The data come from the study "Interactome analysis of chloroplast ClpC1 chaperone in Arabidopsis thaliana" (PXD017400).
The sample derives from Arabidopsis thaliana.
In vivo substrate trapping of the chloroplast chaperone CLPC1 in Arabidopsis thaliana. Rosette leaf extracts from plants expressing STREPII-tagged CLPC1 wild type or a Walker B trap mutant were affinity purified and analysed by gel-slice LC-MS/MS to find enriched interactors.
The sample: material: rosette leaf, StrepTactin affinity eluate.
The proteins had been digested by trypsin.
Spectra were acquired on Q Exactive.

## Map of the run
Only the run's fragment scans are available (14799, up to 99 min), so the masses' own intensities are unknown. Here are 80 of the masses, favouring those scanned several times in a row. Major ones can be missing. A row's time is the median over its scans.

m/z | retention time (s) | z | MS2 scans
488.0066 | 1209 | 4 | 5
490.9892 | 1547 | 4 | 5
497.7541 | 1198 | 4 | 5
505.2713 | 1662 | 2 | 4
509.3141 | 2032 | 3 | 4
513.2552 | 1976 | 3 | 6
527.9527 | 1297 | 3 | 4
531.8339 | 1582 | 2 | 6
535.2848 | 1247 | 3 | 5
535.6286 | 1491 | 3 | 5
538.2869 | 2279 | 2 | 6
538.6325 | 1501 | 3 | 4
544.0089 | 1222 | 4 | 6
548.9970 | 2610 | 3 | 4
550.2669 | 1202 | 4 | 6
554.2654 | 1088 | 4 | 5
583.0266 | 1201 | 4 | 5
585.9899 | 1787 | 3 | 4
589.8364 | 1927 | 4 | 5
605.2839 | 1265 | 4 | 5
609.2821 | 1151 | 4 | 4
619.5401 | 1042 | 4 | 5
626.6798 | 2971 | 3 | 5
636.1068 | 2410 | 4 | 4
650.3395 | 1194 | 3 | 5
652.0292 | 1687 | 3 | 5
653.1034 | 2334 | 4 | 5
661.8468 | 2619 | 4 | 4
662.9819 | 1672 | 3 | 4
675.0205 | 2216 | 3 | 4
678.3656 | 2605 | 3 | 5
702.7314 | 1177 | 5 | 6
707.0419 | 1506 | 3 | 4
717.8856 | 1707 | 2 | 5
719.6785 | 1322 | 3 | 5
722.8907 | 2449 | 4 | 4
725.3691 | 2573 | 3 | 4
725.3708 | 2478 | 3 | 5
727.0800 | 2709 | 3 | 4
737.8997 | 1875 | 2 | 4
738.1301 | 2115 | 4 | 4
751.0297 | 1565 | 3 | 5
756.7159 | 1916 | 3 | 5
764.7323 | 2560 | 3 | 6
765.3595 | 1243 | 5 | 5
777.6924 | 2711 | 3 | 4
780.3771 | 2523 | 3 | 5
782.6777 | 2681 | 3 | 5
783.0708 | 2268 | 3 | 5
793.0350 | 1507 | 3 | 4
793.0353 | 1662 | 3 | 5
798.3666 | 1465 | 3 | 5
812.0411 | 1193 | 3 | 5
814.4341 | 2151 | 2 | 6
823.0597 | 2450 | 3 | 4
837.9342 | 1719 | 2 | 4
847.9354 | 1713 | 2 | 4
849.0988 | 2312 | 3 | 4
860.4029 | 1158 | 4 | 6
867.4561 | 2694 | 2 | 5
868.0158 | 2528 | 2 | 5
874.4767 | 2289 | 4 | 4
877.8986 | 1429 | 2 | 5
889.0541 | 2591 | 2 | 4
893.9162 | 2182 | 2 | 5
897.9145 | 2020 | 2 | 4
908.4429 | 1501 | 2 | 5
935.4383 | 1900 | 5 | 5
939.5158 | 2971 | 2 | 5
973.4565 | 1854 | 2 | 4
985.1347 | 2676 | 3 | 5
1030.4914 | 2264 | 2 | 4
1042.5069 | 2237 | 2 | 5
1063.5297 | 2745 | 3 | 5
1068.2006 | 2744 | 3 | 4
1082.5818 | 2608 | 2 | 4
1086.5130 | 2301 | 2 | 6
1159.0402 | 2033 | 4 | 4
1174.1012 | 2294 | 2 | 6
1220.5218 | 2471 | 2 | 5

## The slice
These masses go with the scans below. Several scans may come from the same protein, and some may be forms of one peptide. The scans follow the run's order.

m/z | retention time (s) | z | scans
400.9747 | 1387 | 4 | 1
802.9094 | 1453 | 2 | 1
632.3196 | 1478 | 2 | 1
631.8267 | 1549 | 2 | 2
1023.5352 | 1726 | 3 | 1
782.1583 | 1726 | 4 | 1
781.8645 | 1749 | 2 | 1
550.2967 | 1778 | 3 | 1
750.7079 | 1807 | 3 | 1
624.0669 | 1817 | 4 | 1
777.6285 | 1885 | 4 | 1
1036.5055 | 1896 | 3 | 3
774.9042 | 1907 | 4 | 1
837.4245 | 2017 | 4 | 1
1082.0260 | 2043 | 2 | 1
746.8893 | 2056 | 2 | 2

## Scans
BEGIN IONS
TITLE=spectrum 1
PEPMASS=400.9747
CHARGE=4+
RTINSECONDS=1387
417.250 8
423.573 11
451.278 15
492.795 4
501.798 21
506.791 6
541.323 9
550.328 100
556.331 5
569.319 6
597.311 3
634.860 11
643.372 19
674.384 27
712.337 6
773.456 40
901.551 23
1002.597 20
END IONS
Putative peptide: VDTWPTKVEKLER
Est. probability: 0.99
Source protein: UV-B-induced protein At3g17800, chloroplastic (At3g17800, Q9LVJ0)
Annotation:
* 417.250 = y3 +LER
* 674.384 = y5 +EK
* 773.456 = y6 +V
* 901.551 = y7 +K
* 451.278 = y7^2+
* 1002.597 = y8 +T
* 501.798 = y8^2+
* 550.328 = y9^2+ +P
* 643.372 = y10^2+ +W
* 492.795 = y8-H2O^2+
* 541.323 = y9-H2O^2+
* 634.860 = y10-NH3^2+

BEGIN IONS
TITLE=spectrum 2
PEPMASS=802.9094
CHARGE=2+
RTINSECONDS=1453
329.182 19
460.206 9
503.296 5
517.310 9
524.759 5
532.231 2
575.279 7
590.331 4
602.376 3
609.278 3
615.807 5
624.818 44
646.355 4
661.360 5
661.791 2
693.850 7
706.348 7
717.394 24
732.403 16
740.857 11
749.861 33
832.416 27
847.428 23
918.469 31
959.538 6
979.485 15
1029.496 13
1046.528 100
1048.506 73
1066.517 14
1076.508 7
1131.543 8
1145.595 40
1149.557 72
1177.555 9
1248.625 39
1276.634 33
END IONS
Putative peptide: TVQMVQADAASVGATR
Est. probability: 0.99
Source protein: Cell division protein FtsZ homolog 2-1, chloroplastic (FTSZ2-1, O82533)
Annotation:
* 503.296 = y5
* 590.331 = y6 +S
* 661.360 = y7 +A
* 732.403 = y8 +A
* 847.428 = y9 +D
* 918.469 = y10 +A
* 1046.528 = y11 +Q
* 1145.595 = y12 +V
* 1276.634 = y13 +M
* 329.182 = b3 +TVQ
* 1029.496 = y11-NH3
* 693.850 = y14-H2O^2+

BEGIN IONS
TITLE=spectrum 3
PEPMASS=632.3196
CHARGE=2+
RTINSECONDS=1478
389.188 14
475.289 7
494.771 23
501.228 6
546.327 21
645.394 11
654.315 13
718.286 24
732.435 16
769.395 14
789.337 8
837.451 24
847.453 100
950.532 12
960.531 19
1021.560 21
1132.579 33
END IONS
Putative peptide: MGDLN[+0.9840]SVAQISK
Est. probability: 0.99
Source protein: UV-B-induced protein At3g17800, chloroplastic (At3g17800, Q9LVJ0)
Annotation:
* 475.289 = y4
* 546.327 = y5 +A
* 645.394 = y6 +V
* 732.435 = y7 +S
* 847.453 = y8 +N[+0.9840]
* 960.531 = y9 +L
* 1132.579 = y11 +GD
* 789.337 = b8

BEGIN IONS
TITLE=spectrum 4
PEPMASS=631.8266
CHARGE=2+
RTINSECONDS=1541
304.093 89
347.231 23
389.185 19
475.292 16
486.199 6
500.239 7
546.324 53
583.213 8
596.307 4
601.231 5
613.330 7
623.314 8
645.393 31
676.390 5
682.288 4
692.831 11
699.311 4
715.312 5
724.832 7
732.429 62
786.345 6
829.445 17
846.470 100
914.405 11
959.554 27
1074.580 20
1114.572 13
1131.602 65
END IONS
Compared with scan 3, this peptide measures about 0.99 Da lighter. Shared peaks include scan 3's y4, y5, y6 and y7. Shifted by that mass: scan 3's y8 to 846.470, y9 to 959.554, y11 to 1131.602.
Putative peptide: MGDLNSVAQISK
Est. probability: 0.99
Source protein: UV-B-induced protein At3g17800, chloroplastic (At3g17800, Q9LVJ0)
Annotation:
* 347.231 = y3 +ISK
* 475.292 = y4 +Q
* 546.324 = y5 +A
* 645.393 = y6 +V
* 732.429 = y7 +S
* 846.470 = y8 +N
* 959.554 = y9 +L
* 1074.580 = y10 +D
* 1131.602 = y11 +G
* 304.093 = b3 +MGD
* 829.445 = y8-NH3
* 1114.572 = y11-NH3
* 601.231 = b6-NH3
* 699.311 = b7-H2O
* 623.314 = prec-NH3^2+

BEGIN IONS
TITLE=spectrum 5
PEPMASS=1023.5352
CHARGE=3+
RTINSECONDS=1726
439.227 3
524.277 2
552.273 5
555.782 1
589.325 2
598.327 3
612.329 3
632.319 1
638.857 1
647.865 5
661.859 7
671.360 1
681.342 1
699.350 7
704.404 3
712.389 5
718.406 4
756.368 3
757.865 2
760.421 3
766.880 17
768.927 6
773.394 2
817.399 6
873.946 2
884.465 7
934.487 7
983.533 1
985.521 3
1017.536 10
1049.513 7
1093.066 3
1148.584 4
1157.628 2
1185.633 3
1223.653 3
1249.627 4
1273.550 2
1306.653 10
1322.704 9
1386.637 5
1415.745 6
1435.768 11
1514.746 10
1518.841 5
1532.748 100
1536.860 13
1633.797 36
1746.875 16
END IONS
Putative peptide: HTEALFGKPEIVITPEGTVDSSKDEQIK
Est. probability: 0.99
Source protein: UV-B-induced protein At3g17800, chloroplastic (At3g17800, Q9LVJ0)
Annotation:
* 632.319 = y5
* 760.421 = y6 +K
* 934.487 = y8 +SS
* 1049.513 = y9 +D
* 1148.584 = y10 +V
* 1249.627 = y11 +T
* 1306.653 = y12 +G
* 1532.748 = y14 +PE
* 766.880 = y14^2+
* 1633.797 = y15 +T
* 817.399 = y15^2+
* 1746.875 = y16 +I
* 873.946 = y16^2+
* 1093.066 = y20^2+
* 1185.633 = y22^2+ +GK
* 1415.745 = y26^2+
* 552.273 = b5
* 699.350 = b6 +F
* 756.368 = b7 +G
* 884.465 = b8 +K
* 555.782 = b10^2+ +PE
* 1223.653 = b11 +I
* 612.329 = b11^2+
* 1322.704 = b12 +V
* 661.859 = b12^2+
* 718.406 = b13^2+ +I
* 1536.860 = b14 +T
* 768.927 = b14^2+
* 1514.746 = y14-H2O
* 757.865 = y14-H2O^2+
* 681.342 = b6-H2O
* 1518.841 = b14-H2O
* 1017.536 = prec-H2O^3+

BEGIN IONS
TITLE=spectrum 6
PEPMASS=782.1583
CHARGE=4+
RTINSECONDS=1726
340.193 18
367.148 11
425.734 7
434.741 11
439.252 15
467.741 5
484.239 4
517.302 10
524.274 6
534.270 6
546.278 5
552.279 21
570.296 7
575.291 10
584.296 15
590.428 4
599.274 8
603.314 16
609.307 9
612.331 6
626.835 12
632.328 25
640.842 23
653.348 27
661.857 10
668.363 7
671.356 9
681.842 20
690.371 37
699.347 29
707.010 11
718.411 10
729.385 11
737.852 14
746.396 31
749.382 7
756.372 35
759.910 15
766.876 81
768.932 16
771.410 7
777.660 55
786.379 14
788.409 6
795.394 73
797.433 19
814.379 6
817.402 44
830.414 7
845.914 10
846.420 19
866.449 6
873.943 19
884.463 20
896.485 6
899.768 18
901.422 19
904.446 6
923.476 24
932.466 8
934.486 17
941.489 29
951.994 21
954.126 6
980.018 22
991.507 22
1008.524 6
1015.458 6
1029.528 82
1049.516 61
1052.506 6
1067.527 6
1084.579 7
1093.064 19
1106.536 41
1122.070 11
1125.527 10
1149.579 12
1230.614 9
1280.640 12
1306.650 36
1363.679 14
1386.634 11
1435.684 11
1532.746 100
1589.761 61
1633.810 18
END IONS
Compared with scan 5, the neutral mass is about 57.02 Da heavier. Shared peaks include that scan's y9, y12, y14, y14^2+, y15, y15^2+, y16^2+ and y20^2+. Moved by the same mass, divided by the ion's charge: scan 5's b8 to 941.489, b10^2+ to 584.296, b11^2+ to 640.842, b12^2+ to 690.371, b14^2+ to 797.433.
Putative peptide: HTEALFGK[+57.0215]PEIVITPEGTVDSSKDEQIK
Est. probability: 0.60
Alternative assignments: HTEALFGKPE[+57.0215]IVITPEGTVDSSKDEQIK, probability 0.15
Source protein: UV-B-induced protein At3g17800, chloroplastic (At3g17800, Q9LVJ0), if the peptide is right
Annotation for the leading candidate:
* 517.302 = y4
* 632.328 = y5 +D
* 934.486 = y8 +SSK
* 467.741 = y8^2+
* 1049.516 = y9 +D
* 1306.650 = y12 +GTV
* 1435.684 = y13 +E
* 1532.746 = y14 +P
* 766.876 = y14^2+
* 1633.810 = y15 +T
* 817.402 = y15^2+
* 873.943 = y16^2+ +I
* 923.476 = y17^2+ +V
* 980.018 = y18^2+ +I
* 1093.064 = y20^2+ +PE
* 896.485 = y24^3+
* 552.279 = b5
* 699.347 = b6 +F
* 756.372 = b7 +G
* 941.489 = b8 +K[+57.0215]
* 584.296 = b10^2+ +PE
* 640.842 = b11^2+ +I
* 690.371 = b12^2+ +V
* 797.433 = b14^2+ +IT
* 830.414 = y7-NH3
* 534.270 = b5-H2O
* 1149.579 = b10-H2O
* 575.291 = b10-H2O^2+
* 671.356 = a6
* 777.660 = prec-H2O^4+
* 484.239 = int. PEGTV

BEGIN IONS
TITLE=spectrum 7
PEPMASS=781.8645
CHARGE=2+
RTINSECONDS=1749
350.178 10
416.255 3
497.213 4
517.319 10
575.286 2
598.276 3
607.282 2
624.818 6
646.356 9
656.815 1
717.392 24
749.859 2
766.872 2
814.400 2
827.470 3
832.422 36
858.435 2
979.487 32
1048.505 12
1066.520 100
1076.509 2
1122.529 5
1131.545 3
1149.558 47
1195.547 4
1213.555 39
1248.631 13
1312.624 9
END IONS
Putative peptide: SYVM[+15.9949]SFDAETLQR
Est. probability: 0.99
Source protein: UV-B-induced protein At3g17800, chloroplastic (At3g17800, Q9LVJ0)
Annotation:
* 517.319 = y4
* 646.356 = y5 +E
* 717.392 = y6 +A
* 832.422 = y7 +D
* 979.487 = y8 +F
* 1066.520 = y9 +S
* 1213.555 = y10 +M[+15.9949]
* 607.282 = y10^2+
* 1312.624 = y11 +V
* 656.815 = y11^2+
* 350.178 = b3 +SYV
* 497.213 = b4 +M[+15.9949]
* 814.400 = y7-H2O
* 1048.505 = y9-H2O
* 1149.558 = y10-CH4SO
* 1195.547 = y10-H2O
* 575.286 = y10-CH4SO^2+
* 598.276 = y10-H2O^2+
* 1248.631 = y11-CH4SO
* 624.818 = y11-CH4SO^2+

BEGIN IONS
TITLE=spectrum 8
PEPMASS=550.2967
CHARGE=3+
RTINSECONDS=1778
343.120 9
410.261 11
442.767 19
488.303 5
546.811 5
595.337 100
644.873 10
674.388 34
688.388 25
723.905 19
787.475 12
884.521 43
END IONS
Putative peptide: DSASVPGTDIVLYRR
Est. probability: 0.85
Source protein: UV-B-induced protein At3g17800, chloroplastic (At3g17800, Q9LVJ0)
Annotation:
* 410.261 = y6^2+
* 546.811 = y9^2+ +GTD
* 595.337 = y10^2+ +P
* 644.873 = y11^2+ +V
* 688.388 = y12^2+ +S
* 723.905 = y13^2+ +A
* 343.120 = b4-H2O

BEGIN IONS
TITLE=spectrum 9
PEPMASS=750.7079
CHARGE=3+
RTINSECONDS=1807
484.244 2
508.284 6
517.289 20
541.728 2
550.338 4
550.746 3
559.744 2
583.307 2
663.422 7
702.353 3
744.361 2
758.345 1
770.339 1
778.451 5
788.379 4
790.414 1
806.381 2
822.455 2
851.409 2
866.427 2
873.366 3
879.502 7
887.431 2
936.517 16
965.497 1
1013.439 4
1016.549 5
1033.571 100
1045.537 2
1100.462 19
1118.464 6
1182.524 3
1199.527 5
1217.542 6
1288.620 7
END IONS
Putative peptide: DSQGQNKDSASVPGTDIVLYR
Est. probability: 0.90
Source protein: UV-B-induced protein At3g17800, chloroplastic (At3g17800, Q9LVJ0)
Annotation:
* 550.338 = y4
* 663.422 = y5 +I
* 778.451 = y6 +D
* 879.502 = y7 +T
* 936.517 = y8 +G
* 1033.571 = y9 +P
* 517.289 = y9^2+
* 758.345 = b7
* 873.366 = b8 +D
* 1118.464 = b11 +SAS
* 559.744 = b11^2+
* 1217.542 = b12 +V
* 1016.549 = y9-NH3
* 508.284 = y9-H2O^2+
* 1013.439 = b10-H2O
* 1100.462 = b11-H2O
* 1199.527 = b12-H2O
* 484.244 = int. PGTDI
* 583.307 = int. PGTDIV

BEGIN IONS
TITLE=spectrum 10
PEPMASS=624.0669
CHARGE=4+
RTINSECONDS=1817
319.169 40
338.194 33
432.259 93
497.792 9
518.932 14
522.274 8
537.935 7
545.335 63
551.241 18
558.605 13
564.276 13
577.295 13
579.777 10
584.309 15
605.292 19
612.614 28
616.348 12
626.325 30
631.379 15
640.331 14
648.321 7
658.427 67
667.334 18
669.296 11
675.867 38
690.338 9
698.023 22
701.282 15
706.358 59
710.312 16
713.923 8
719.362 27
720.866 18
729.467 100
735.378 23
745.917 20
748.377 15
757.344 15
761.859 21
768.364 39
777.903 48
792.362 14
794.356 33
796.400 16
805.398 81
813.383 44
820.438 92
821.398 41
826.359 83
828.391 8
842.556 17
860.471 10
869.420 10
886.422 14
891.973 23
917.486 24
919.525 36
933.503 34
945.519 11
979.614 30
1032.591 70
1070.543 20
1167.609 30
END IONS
Putative peptide: LHSPEM[+15.9949]YEM[+15.9949]IHNHLALILGSR
Est. probability: 0.99
Source protein: UV-B-induced protein At3g17800, chloroplastic (At3g17800, Q9LVJ0)
Annotation:
* 319.169 = y3 +GSR
* 432.259 = y4 +L
* 545.335 = y5 +I
* 658.427 = y6 +L
* 729.467 = y7 +A
* 842.556 = y8 +L
* 979.614 = y9 +H
* 745.917 = y13^2+
* 891.973 = y15^2+ +YE
* 719.362 = y18^3+ +PEM[+15.9949]
* 748.377 = y19^3+ +S
* 564.276 = b5
* 826.359 = b13^2+
* 551.241 = b13^3+
* 612.614 = b15^3+ +LA
* 713.923 = y13-CH4SO^2+

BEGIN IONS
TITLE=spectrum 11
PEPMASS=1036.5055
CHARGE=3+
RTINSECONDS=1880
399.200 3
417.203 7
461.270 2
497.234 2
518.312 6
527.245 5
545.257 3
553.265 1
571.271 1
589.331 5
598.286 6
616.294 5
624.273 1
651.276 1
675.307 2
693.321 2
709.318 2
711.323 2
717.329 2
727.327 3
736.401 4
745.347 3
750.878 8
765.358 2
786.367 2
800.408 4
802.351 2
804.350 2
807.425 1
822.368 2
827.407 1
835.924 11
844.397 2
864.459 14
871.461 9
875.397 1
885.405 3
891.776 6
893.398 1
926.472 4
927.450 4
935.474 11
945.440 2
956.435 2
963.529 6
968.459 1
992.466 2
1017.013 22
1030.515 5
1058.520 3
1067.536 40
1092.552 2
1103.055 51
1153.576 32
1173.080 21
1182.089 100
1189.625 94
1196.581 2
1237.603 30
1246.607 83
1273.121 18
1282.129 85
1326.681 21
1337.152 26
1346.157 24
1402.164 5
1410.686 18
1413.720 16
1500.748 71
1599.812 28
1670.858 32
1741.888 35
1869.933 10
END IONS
Putative peptide: TSVEQAEGTATYQAAVSSHPEVGAFAGGVSAK
Est. probability: 0.99
Source protein: UV-B-induced protein At3g17800, chloroplastic (At3g17800, Q9LVJ0)
Annotation:
* 461.270 = y5
* 589.331 = y7 +AG
* 736.401 = y8 +F
* 864.459 = y10 +GA
* 963.529 = y11 +V
* 1189.625 = y13 +PE
* 1326.681 = y14 +H
* 1413.720 = y15 +S
* 1500.748 = y16 +S
* 750.878 = y16^2+
* 1599.812 = y17 +V
* 800.408 = y17^2+
* 1670.858 = y18 +A
* 835.924 = y18^2+
* 1741.888 = y19 +A
* 1869.933 = y20 +Q
* 935.474 = y20^2+
* 1017.013 = y21^2+ +Y
* 1067.536 = y22^2+ +T
* 1103.055 = y23^2+ +A
* 1153.576 = y24^2+ +T
* 1182.089 = y25^2+ +G
* 1246.607 = y26^2+ +E
* 1282.129 = y27^2+ +A
* 1346.157 = y28^2+ +Q
* 1410.686 = y29^2+ +E
* 417.203 = b4
* 545.257 = b5 +Q
* 616.294 = b6 +A
* 745.347 = b7 +E
* 802.351 = b8 +G
* 1402.164 = b29^2+
* 827.407 = y18-NH3^2+
* 926.472 = y20-H2O^2+
* 1058.520 = y22-H2O^2+
* 1173.080 = y25-H2O^2+
* 1237.603 = y26-H2O^2+
* 1273.121 = y27-H2O^2+
* 1337.152 = y28-H2O^2+
* 527.245 = b5-H2O
* 598.286 = b6-H2O
* 727.327 = b7-H2O
* 885.405 = b9-H2O
* 956.435 = b10-H2O

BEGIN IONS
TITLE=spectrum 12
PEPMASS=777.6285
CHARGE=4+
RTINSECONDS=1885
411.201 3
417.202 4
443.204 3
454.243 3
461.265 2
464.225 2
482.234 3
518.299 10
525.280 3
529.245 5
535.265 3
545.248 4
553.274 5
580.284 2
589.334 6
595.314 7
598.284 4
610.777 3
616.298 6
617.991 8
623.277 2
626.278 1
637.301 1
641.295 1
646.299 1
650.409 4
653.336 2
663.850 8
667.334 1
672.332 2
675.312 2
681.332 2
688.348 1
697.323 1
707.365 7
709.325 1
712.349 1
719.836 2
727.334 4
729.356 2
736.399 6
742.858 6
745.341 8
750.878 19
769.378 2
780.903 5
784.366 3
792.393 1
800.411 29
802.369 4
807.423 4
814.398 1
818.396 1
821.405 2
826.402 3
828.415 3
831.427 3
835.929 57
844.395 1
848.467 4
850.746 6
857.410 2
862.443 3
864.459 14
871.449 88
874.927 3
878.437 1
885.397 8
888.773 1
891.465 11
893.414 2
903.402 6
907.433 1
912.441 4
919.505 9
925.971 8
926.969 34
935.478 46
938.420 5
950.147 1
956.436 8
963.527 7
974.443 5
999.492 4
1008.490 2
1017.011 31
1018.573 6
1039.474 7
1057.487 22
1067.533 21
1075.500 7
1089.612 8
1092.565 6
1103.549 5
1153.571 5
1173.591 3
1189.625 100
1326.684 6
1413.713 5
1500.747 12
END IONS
The same neutral mass as scan 11, at another charge and at about the same time. Shared peaks include that scan's y16, y16^2+, y17^2+, y18^2+, y20^2+, y21^2+, y22^2+ and y24^2+.
Putative peptide: TSVEQAEGTATYQAAVSSHPEVGAFAGGVSAK
Est. probability: 0.99
Source protein: UV-B-induced protein At3g17800, chloroplastic (At3g17800, Q9LVJ0)
Annotation:
* 461.265 = y5
* 518.299 = y6 +G
* 589.334 = y7 +A
* 736.399 = y8 +F
* 807.423 = y9 +A
* 864.459 = y10 +G
* 963.527 = y11 +V
* 1092.565 = y12 +E
* 1189.625 = y13 +P
* 595.314 = y13^2+
* 1326.684 = y14 +H
* 663.850 = y14^2+
* 1413.713 = y15 +S
* 707.365 = y15^2+
* 1500.747 = y16 +S
* 750.878 = y16^2+
* 800.411 = y17^2+ +V
* 835.929 = y18^2+ +A
* 871.449 = y19^2+ +A
* 935.478 = y20^2+ +Q
* 1017.011 = y21^2+ +Y
* 1067.533 = y22^2+ +T
* 1153.571 = y24^2+ +TA
* 769.378 = y24^3+
* 417.202 = b4
* 545.248 = b5 +Q
* 616.298 = b6 +A
* 745.341 = b7 +E
* 802.369 = b8 +G
* 903.402 = b9 +T
* 974.443 = b10 +A
* 1075.500 = b11 +T
* 862.443 = y19-H2O^2+
* 926.969 = y20-NH3^2+
* 1008.490 = y21-NH3^2+
* 1173.591 = y25-NH3^2+
* 598.284 = b6-H2O
* 727.334 = b7-H2O
* 885.397 = b9-H2O
* 956.436 = b10-H2O
* 1057.487 = b11-H2O
* 411.201 = int. VSSH

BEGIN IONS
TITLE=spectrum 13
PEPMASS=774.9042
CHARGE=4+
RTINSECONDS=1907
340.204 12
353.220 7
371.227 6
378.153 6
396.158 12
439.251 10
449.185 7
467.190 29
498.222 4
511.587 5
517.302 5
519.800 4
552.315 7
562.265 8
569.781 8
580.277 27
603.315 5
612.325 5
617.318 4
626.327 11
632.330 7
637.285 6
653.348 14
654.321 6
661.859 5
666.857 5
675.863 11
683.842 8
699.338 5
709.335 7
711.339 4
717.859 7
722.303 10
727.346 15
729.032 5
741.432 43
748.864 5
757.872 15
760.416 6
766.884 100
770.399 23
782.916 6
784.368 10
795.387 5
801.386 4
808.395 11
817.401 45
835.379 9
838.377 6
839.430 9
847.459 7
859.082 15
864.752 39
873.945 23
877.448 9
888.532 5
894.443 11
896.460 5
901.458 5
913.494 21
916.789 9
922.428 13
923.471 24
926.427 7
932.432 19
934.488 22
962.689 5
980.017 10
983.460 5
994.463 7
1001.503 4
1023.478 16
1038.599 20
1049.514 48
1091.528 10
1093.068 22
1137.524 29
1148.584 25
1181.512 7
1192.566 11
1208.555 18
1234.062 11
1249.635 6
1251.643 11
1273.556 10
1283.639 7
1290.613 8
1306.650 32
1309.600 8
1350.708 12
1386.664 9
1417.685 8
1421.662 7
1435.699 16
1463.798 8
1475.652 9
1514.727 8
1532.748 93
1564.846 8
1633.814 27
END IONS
Putative peptide: HT[+27.9949]EALFGKPEIVITPEGTVDSSKDEQIK
Est. probability: 0.45
Alternative assignments: [+27.9949]-HTEALFGKPEIVITPEGTVDSSKDEQIK, probability 0.40
Source protein: UV-B-induced protein At3g17800, chloroplastic (At3g17800, Q9LVJ0), if the peptide is right
Annotation for the leading candidate:
* 517.302 = y4
* 632.330 = y5 +D
* 760.416 = y6 +K
* 847.459 = y7 +S
* 934.488 = y8 +S
* 1049.514 = y9 +D
* 1148.584 = y10 +V
* 1249.635 = y11 +T
* 1306.650 = y12 +G
* 1435.699 = y13 +E
* 1532.748 = y14 +P
* 766.884 = y14^2+
* 511.587 = y14^3+
* 1633.814 = y15 +T
* 817.401 = y15^2+
* 873.945 = y16^2+ +I
* 923.471 = y17^2+ +V
* 980.017 = y18^2+ +I
* 1093.068 = y20^2+ +PE
* 396.158 = b3 +HT[+27.9949]E
* 467.190 = b4 +A
* 580.277 = b5 +L
* 727.346 = b6 +F
* 784.368 = b7 +G
* 569.781 = b10^2+ +KPE
* 1251.643 = b11 +I
* 626.327 = b11^2+
* 1350.708 = b12 +V
* 675.863 = b12^2+
* 1463.798 = b13 +I
* 1564.846 = b14 +T
* 782.916 = b14^2+
* 371.227 = y3-NH3
* 1417.685 = y13-H2O
* 1514.727 = y14-H2O
* 757.872 = y14-H2O^2+
* 808.395 = y15-H2O^2+
* 449.185 = b4-H2O
* 562.265 = b5-H2O
* 709.335 = b6-H2O
* 894.443 = b8-H2O
* 617.318 = b11-H2O^2+
* 666.857 = b12-H2O^2+
* 770.399 = prec-H2O^4+

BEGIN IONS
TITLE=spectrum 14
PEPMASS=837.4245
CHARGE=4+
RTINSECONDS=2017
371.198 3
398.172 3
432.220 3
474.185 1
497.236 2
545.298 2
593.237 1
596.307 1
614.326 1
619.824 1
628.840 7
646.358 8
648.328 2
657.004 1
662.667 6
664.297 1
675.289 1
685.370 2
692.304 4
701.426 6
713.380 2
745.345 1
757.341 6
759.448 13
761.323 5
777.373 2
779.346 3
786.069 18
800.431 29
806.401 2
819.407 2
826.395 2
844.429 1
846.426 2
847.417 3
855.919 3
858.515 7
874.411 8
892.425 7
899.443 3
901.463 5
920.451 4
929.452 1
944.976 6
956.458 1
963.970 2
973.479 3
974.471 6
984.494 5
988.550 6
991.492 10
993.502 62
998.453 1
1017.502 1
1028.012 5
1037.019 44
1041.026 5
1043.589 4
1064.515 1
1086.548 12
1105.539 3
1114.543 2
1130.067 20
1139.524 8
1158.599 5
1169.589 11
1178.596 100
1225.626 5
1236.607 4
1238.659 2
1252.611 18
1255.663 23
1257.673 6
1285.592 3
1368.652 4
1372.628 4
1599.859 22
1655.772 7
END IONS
Putative peptide: FMEANVSLVPSVSPSSDPSGRVDTWPTKVEK
Est. probability: 0.90
Source protein: UV-B-induced protein At3g17800, chloroplastic (At3g17800, Q9LVJ0)
Annotation:
* 701.426 = y6
* 988.550 = y8 +TW
* 1599.859 = y14
* 800.431 = y14^2+
* 901.463 = y16^2+ +SD
* 944.976 = y17^2+ +S
* 993.502 = y18^2+ +P
* 662.667 = y18^3+
* 1037.019 = y19^2+ +S
* 1086.548 = y20^2+ +V
* 1130.067 = y21^2+ +S
* 1178.596 = y22^2+ +P
* 786.069 = y22^3+
* 593.237 = b5
* 692.304 = b6 +V
* 779.346 = b7 +S
* 892.425 = b8 +L
* 991.492 = b9 +V
* 984.494 = y18-H2O^2+
* 1028.012 = y19-H2O^2+
* 1169.589 = y22-H2O^2+
* 675.289 = b6-NH3
* 761.323 = b7-H2O
* 874.411 = b8-H2O
* 973.479 = b9-H2O
* 974.471 = b9-NH3
* 1064.515 = b21-NH3^2+
Probably mixed in: TSSSIEKNYELPDGQVITIGAER/3 at m/z 836.43, with y4 432.220, y6 646.358, b8 847.417, y10 1043.589, b10 1139.524, b11 1252.611, y12 1255.663

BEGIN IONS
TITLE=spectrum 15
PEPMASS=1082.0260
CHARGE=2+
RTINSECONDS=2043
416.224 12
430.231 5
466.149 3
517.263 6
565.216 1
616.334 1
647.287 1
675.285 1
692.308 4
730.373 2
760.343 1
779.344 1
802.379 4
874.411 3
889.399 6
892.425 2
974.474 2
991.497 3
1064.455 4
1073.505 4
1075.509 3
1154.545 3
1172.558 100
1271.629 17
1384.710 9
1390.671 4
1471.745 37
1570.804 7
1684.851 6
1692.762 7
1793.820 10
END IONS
Compared with scan 14, the neutral mass is about 1183.63 Da lighter. Shared peaks include scan 14's b6, b7, b8 and b9. Moved by the same mass: scan 14's y14 to 416.224 (y4 here).
Putative peptide: FMEANVSLVPSVSPSSDPSGR
Est. probability: 0.99
Source protein: UV-B-induced protein At3g17800, chloroplastic (At3g17800, Q9LVJ0)
Annotation:
* 416.224 = y4
* 802.379 = y8
* 889.399 = y9 +S
* 1075.509 = y11 +SV
* 1172.558 = y12 +P
* 1271.629 = y13 +V
* 1384.710 = y14 +L
* 1471.745 = y15 +S
* 1570.804 = y16 +V
* 1684.851 = y17 +N
* 692.308 = b6
* 779.344 = b7 +S
* 892.425 = b8 +L
* 991.497 = b9 +V
* 1154.545 = y12-H2O
* 675.285 = b6-NH3
* 874.411 = b8-H2O
* 974.474 = b9-NH3
* 1073.505 = prec-NH3^2+

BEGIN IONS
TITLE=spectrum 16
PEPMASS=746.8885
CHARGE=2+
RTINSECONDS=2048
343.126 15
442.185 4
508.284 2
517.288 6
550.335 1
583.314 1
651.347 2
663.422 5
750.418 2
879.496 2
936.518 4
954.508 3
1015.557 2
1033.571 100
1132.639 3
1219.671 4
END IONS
Putative peptide: DASSVPGTDIVLYR
Est. probability: 0.45
Alternative assignments: DSASVPGTDIVLYR, probability 0.45
Annotation for the leading candidate:
* 550.335 = y4
* 663.422 = y5 +I
* 879.496 = y7 +TD
* 936.518 = y8 +G
* 1033.571 = y9 +P
* 517.288 = y9^2+
* 1132.639 = y10 +V
* 1219.671 = y11 +S
* 1015.557 = y9-H2O
* 508.284 = y9-H2O^2+
* 343.126 = b4-H2O
* 583.314 = int. PGTDIV

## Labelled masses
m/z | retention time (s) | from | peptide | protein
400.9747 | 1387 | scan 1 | VDTWPTKVEKLER | At3g17800
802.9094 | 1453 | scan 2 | TVQMVQADAASVGATR | FTSZ2-1
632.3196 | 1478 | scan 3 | MGDLN[+0.9840]SVAQISK | At3g17800
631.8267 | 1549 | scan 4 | MGDLNSVAQISK | At3g17800
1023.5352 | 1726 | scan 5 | HTEALFGKPEIVITPEGTVDSSKDEQIK | At3g17800
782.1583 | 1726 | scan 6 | HTEALFGK[+57.0215]PEIVITPEGTVDSSKDEQIK (uncertain) | At3g17800, if the peptide is right
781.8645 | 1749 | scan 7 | SYVM[+15.9949]SFDAETLQR | At3g17800
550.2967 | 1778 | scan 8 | DSASVPGTDIVLYRR | At3g17800
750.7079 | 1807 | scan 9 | DSQGQNKDSASVPGTDIVLYR | At3g17800
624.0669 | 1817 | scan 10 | LHSPEM[+15.9949]YEM[+15.9949]IHNHLALILGSR | At3g17800
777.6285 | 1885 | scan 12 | TSVEQAEGTATYQAAVSSHPEVGAFAGGVSAK | At3g17800
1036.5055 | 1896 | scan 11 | TSVEQAEGTATYQAAVSSHPEVGAFAGGVSAK | At3g17800
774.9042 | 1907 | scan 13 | HT[+27.9949]EALFGKPEIVITPEGTVDSSKDEQIK (only a guess) | At3g17800, if the peptide is right
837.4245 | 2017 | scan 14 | FMEANVSLVPSVSPSSDPSGRVDTWPTKVEK | At3g17800
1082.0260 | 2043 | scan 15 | FMEANVSLVPSVSPSSDPSGR | At3g17800
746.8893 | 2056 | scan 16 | DASSVPGTDIVLYR (only a guess) | -

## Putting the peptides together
- Scans 1, 3, 4, 5, 7, 8, 9, 10, 11, 12, 14 and 15: 10 peptides of UV-B-induced protein At3g17800, chloroplastic (At3g17800, Q9LVJ0). These scans cover residues 132-153, 178-244, 286-317, 330-342 and 358-385 of its 421 residues. Scans 6 and 13 may belong here too.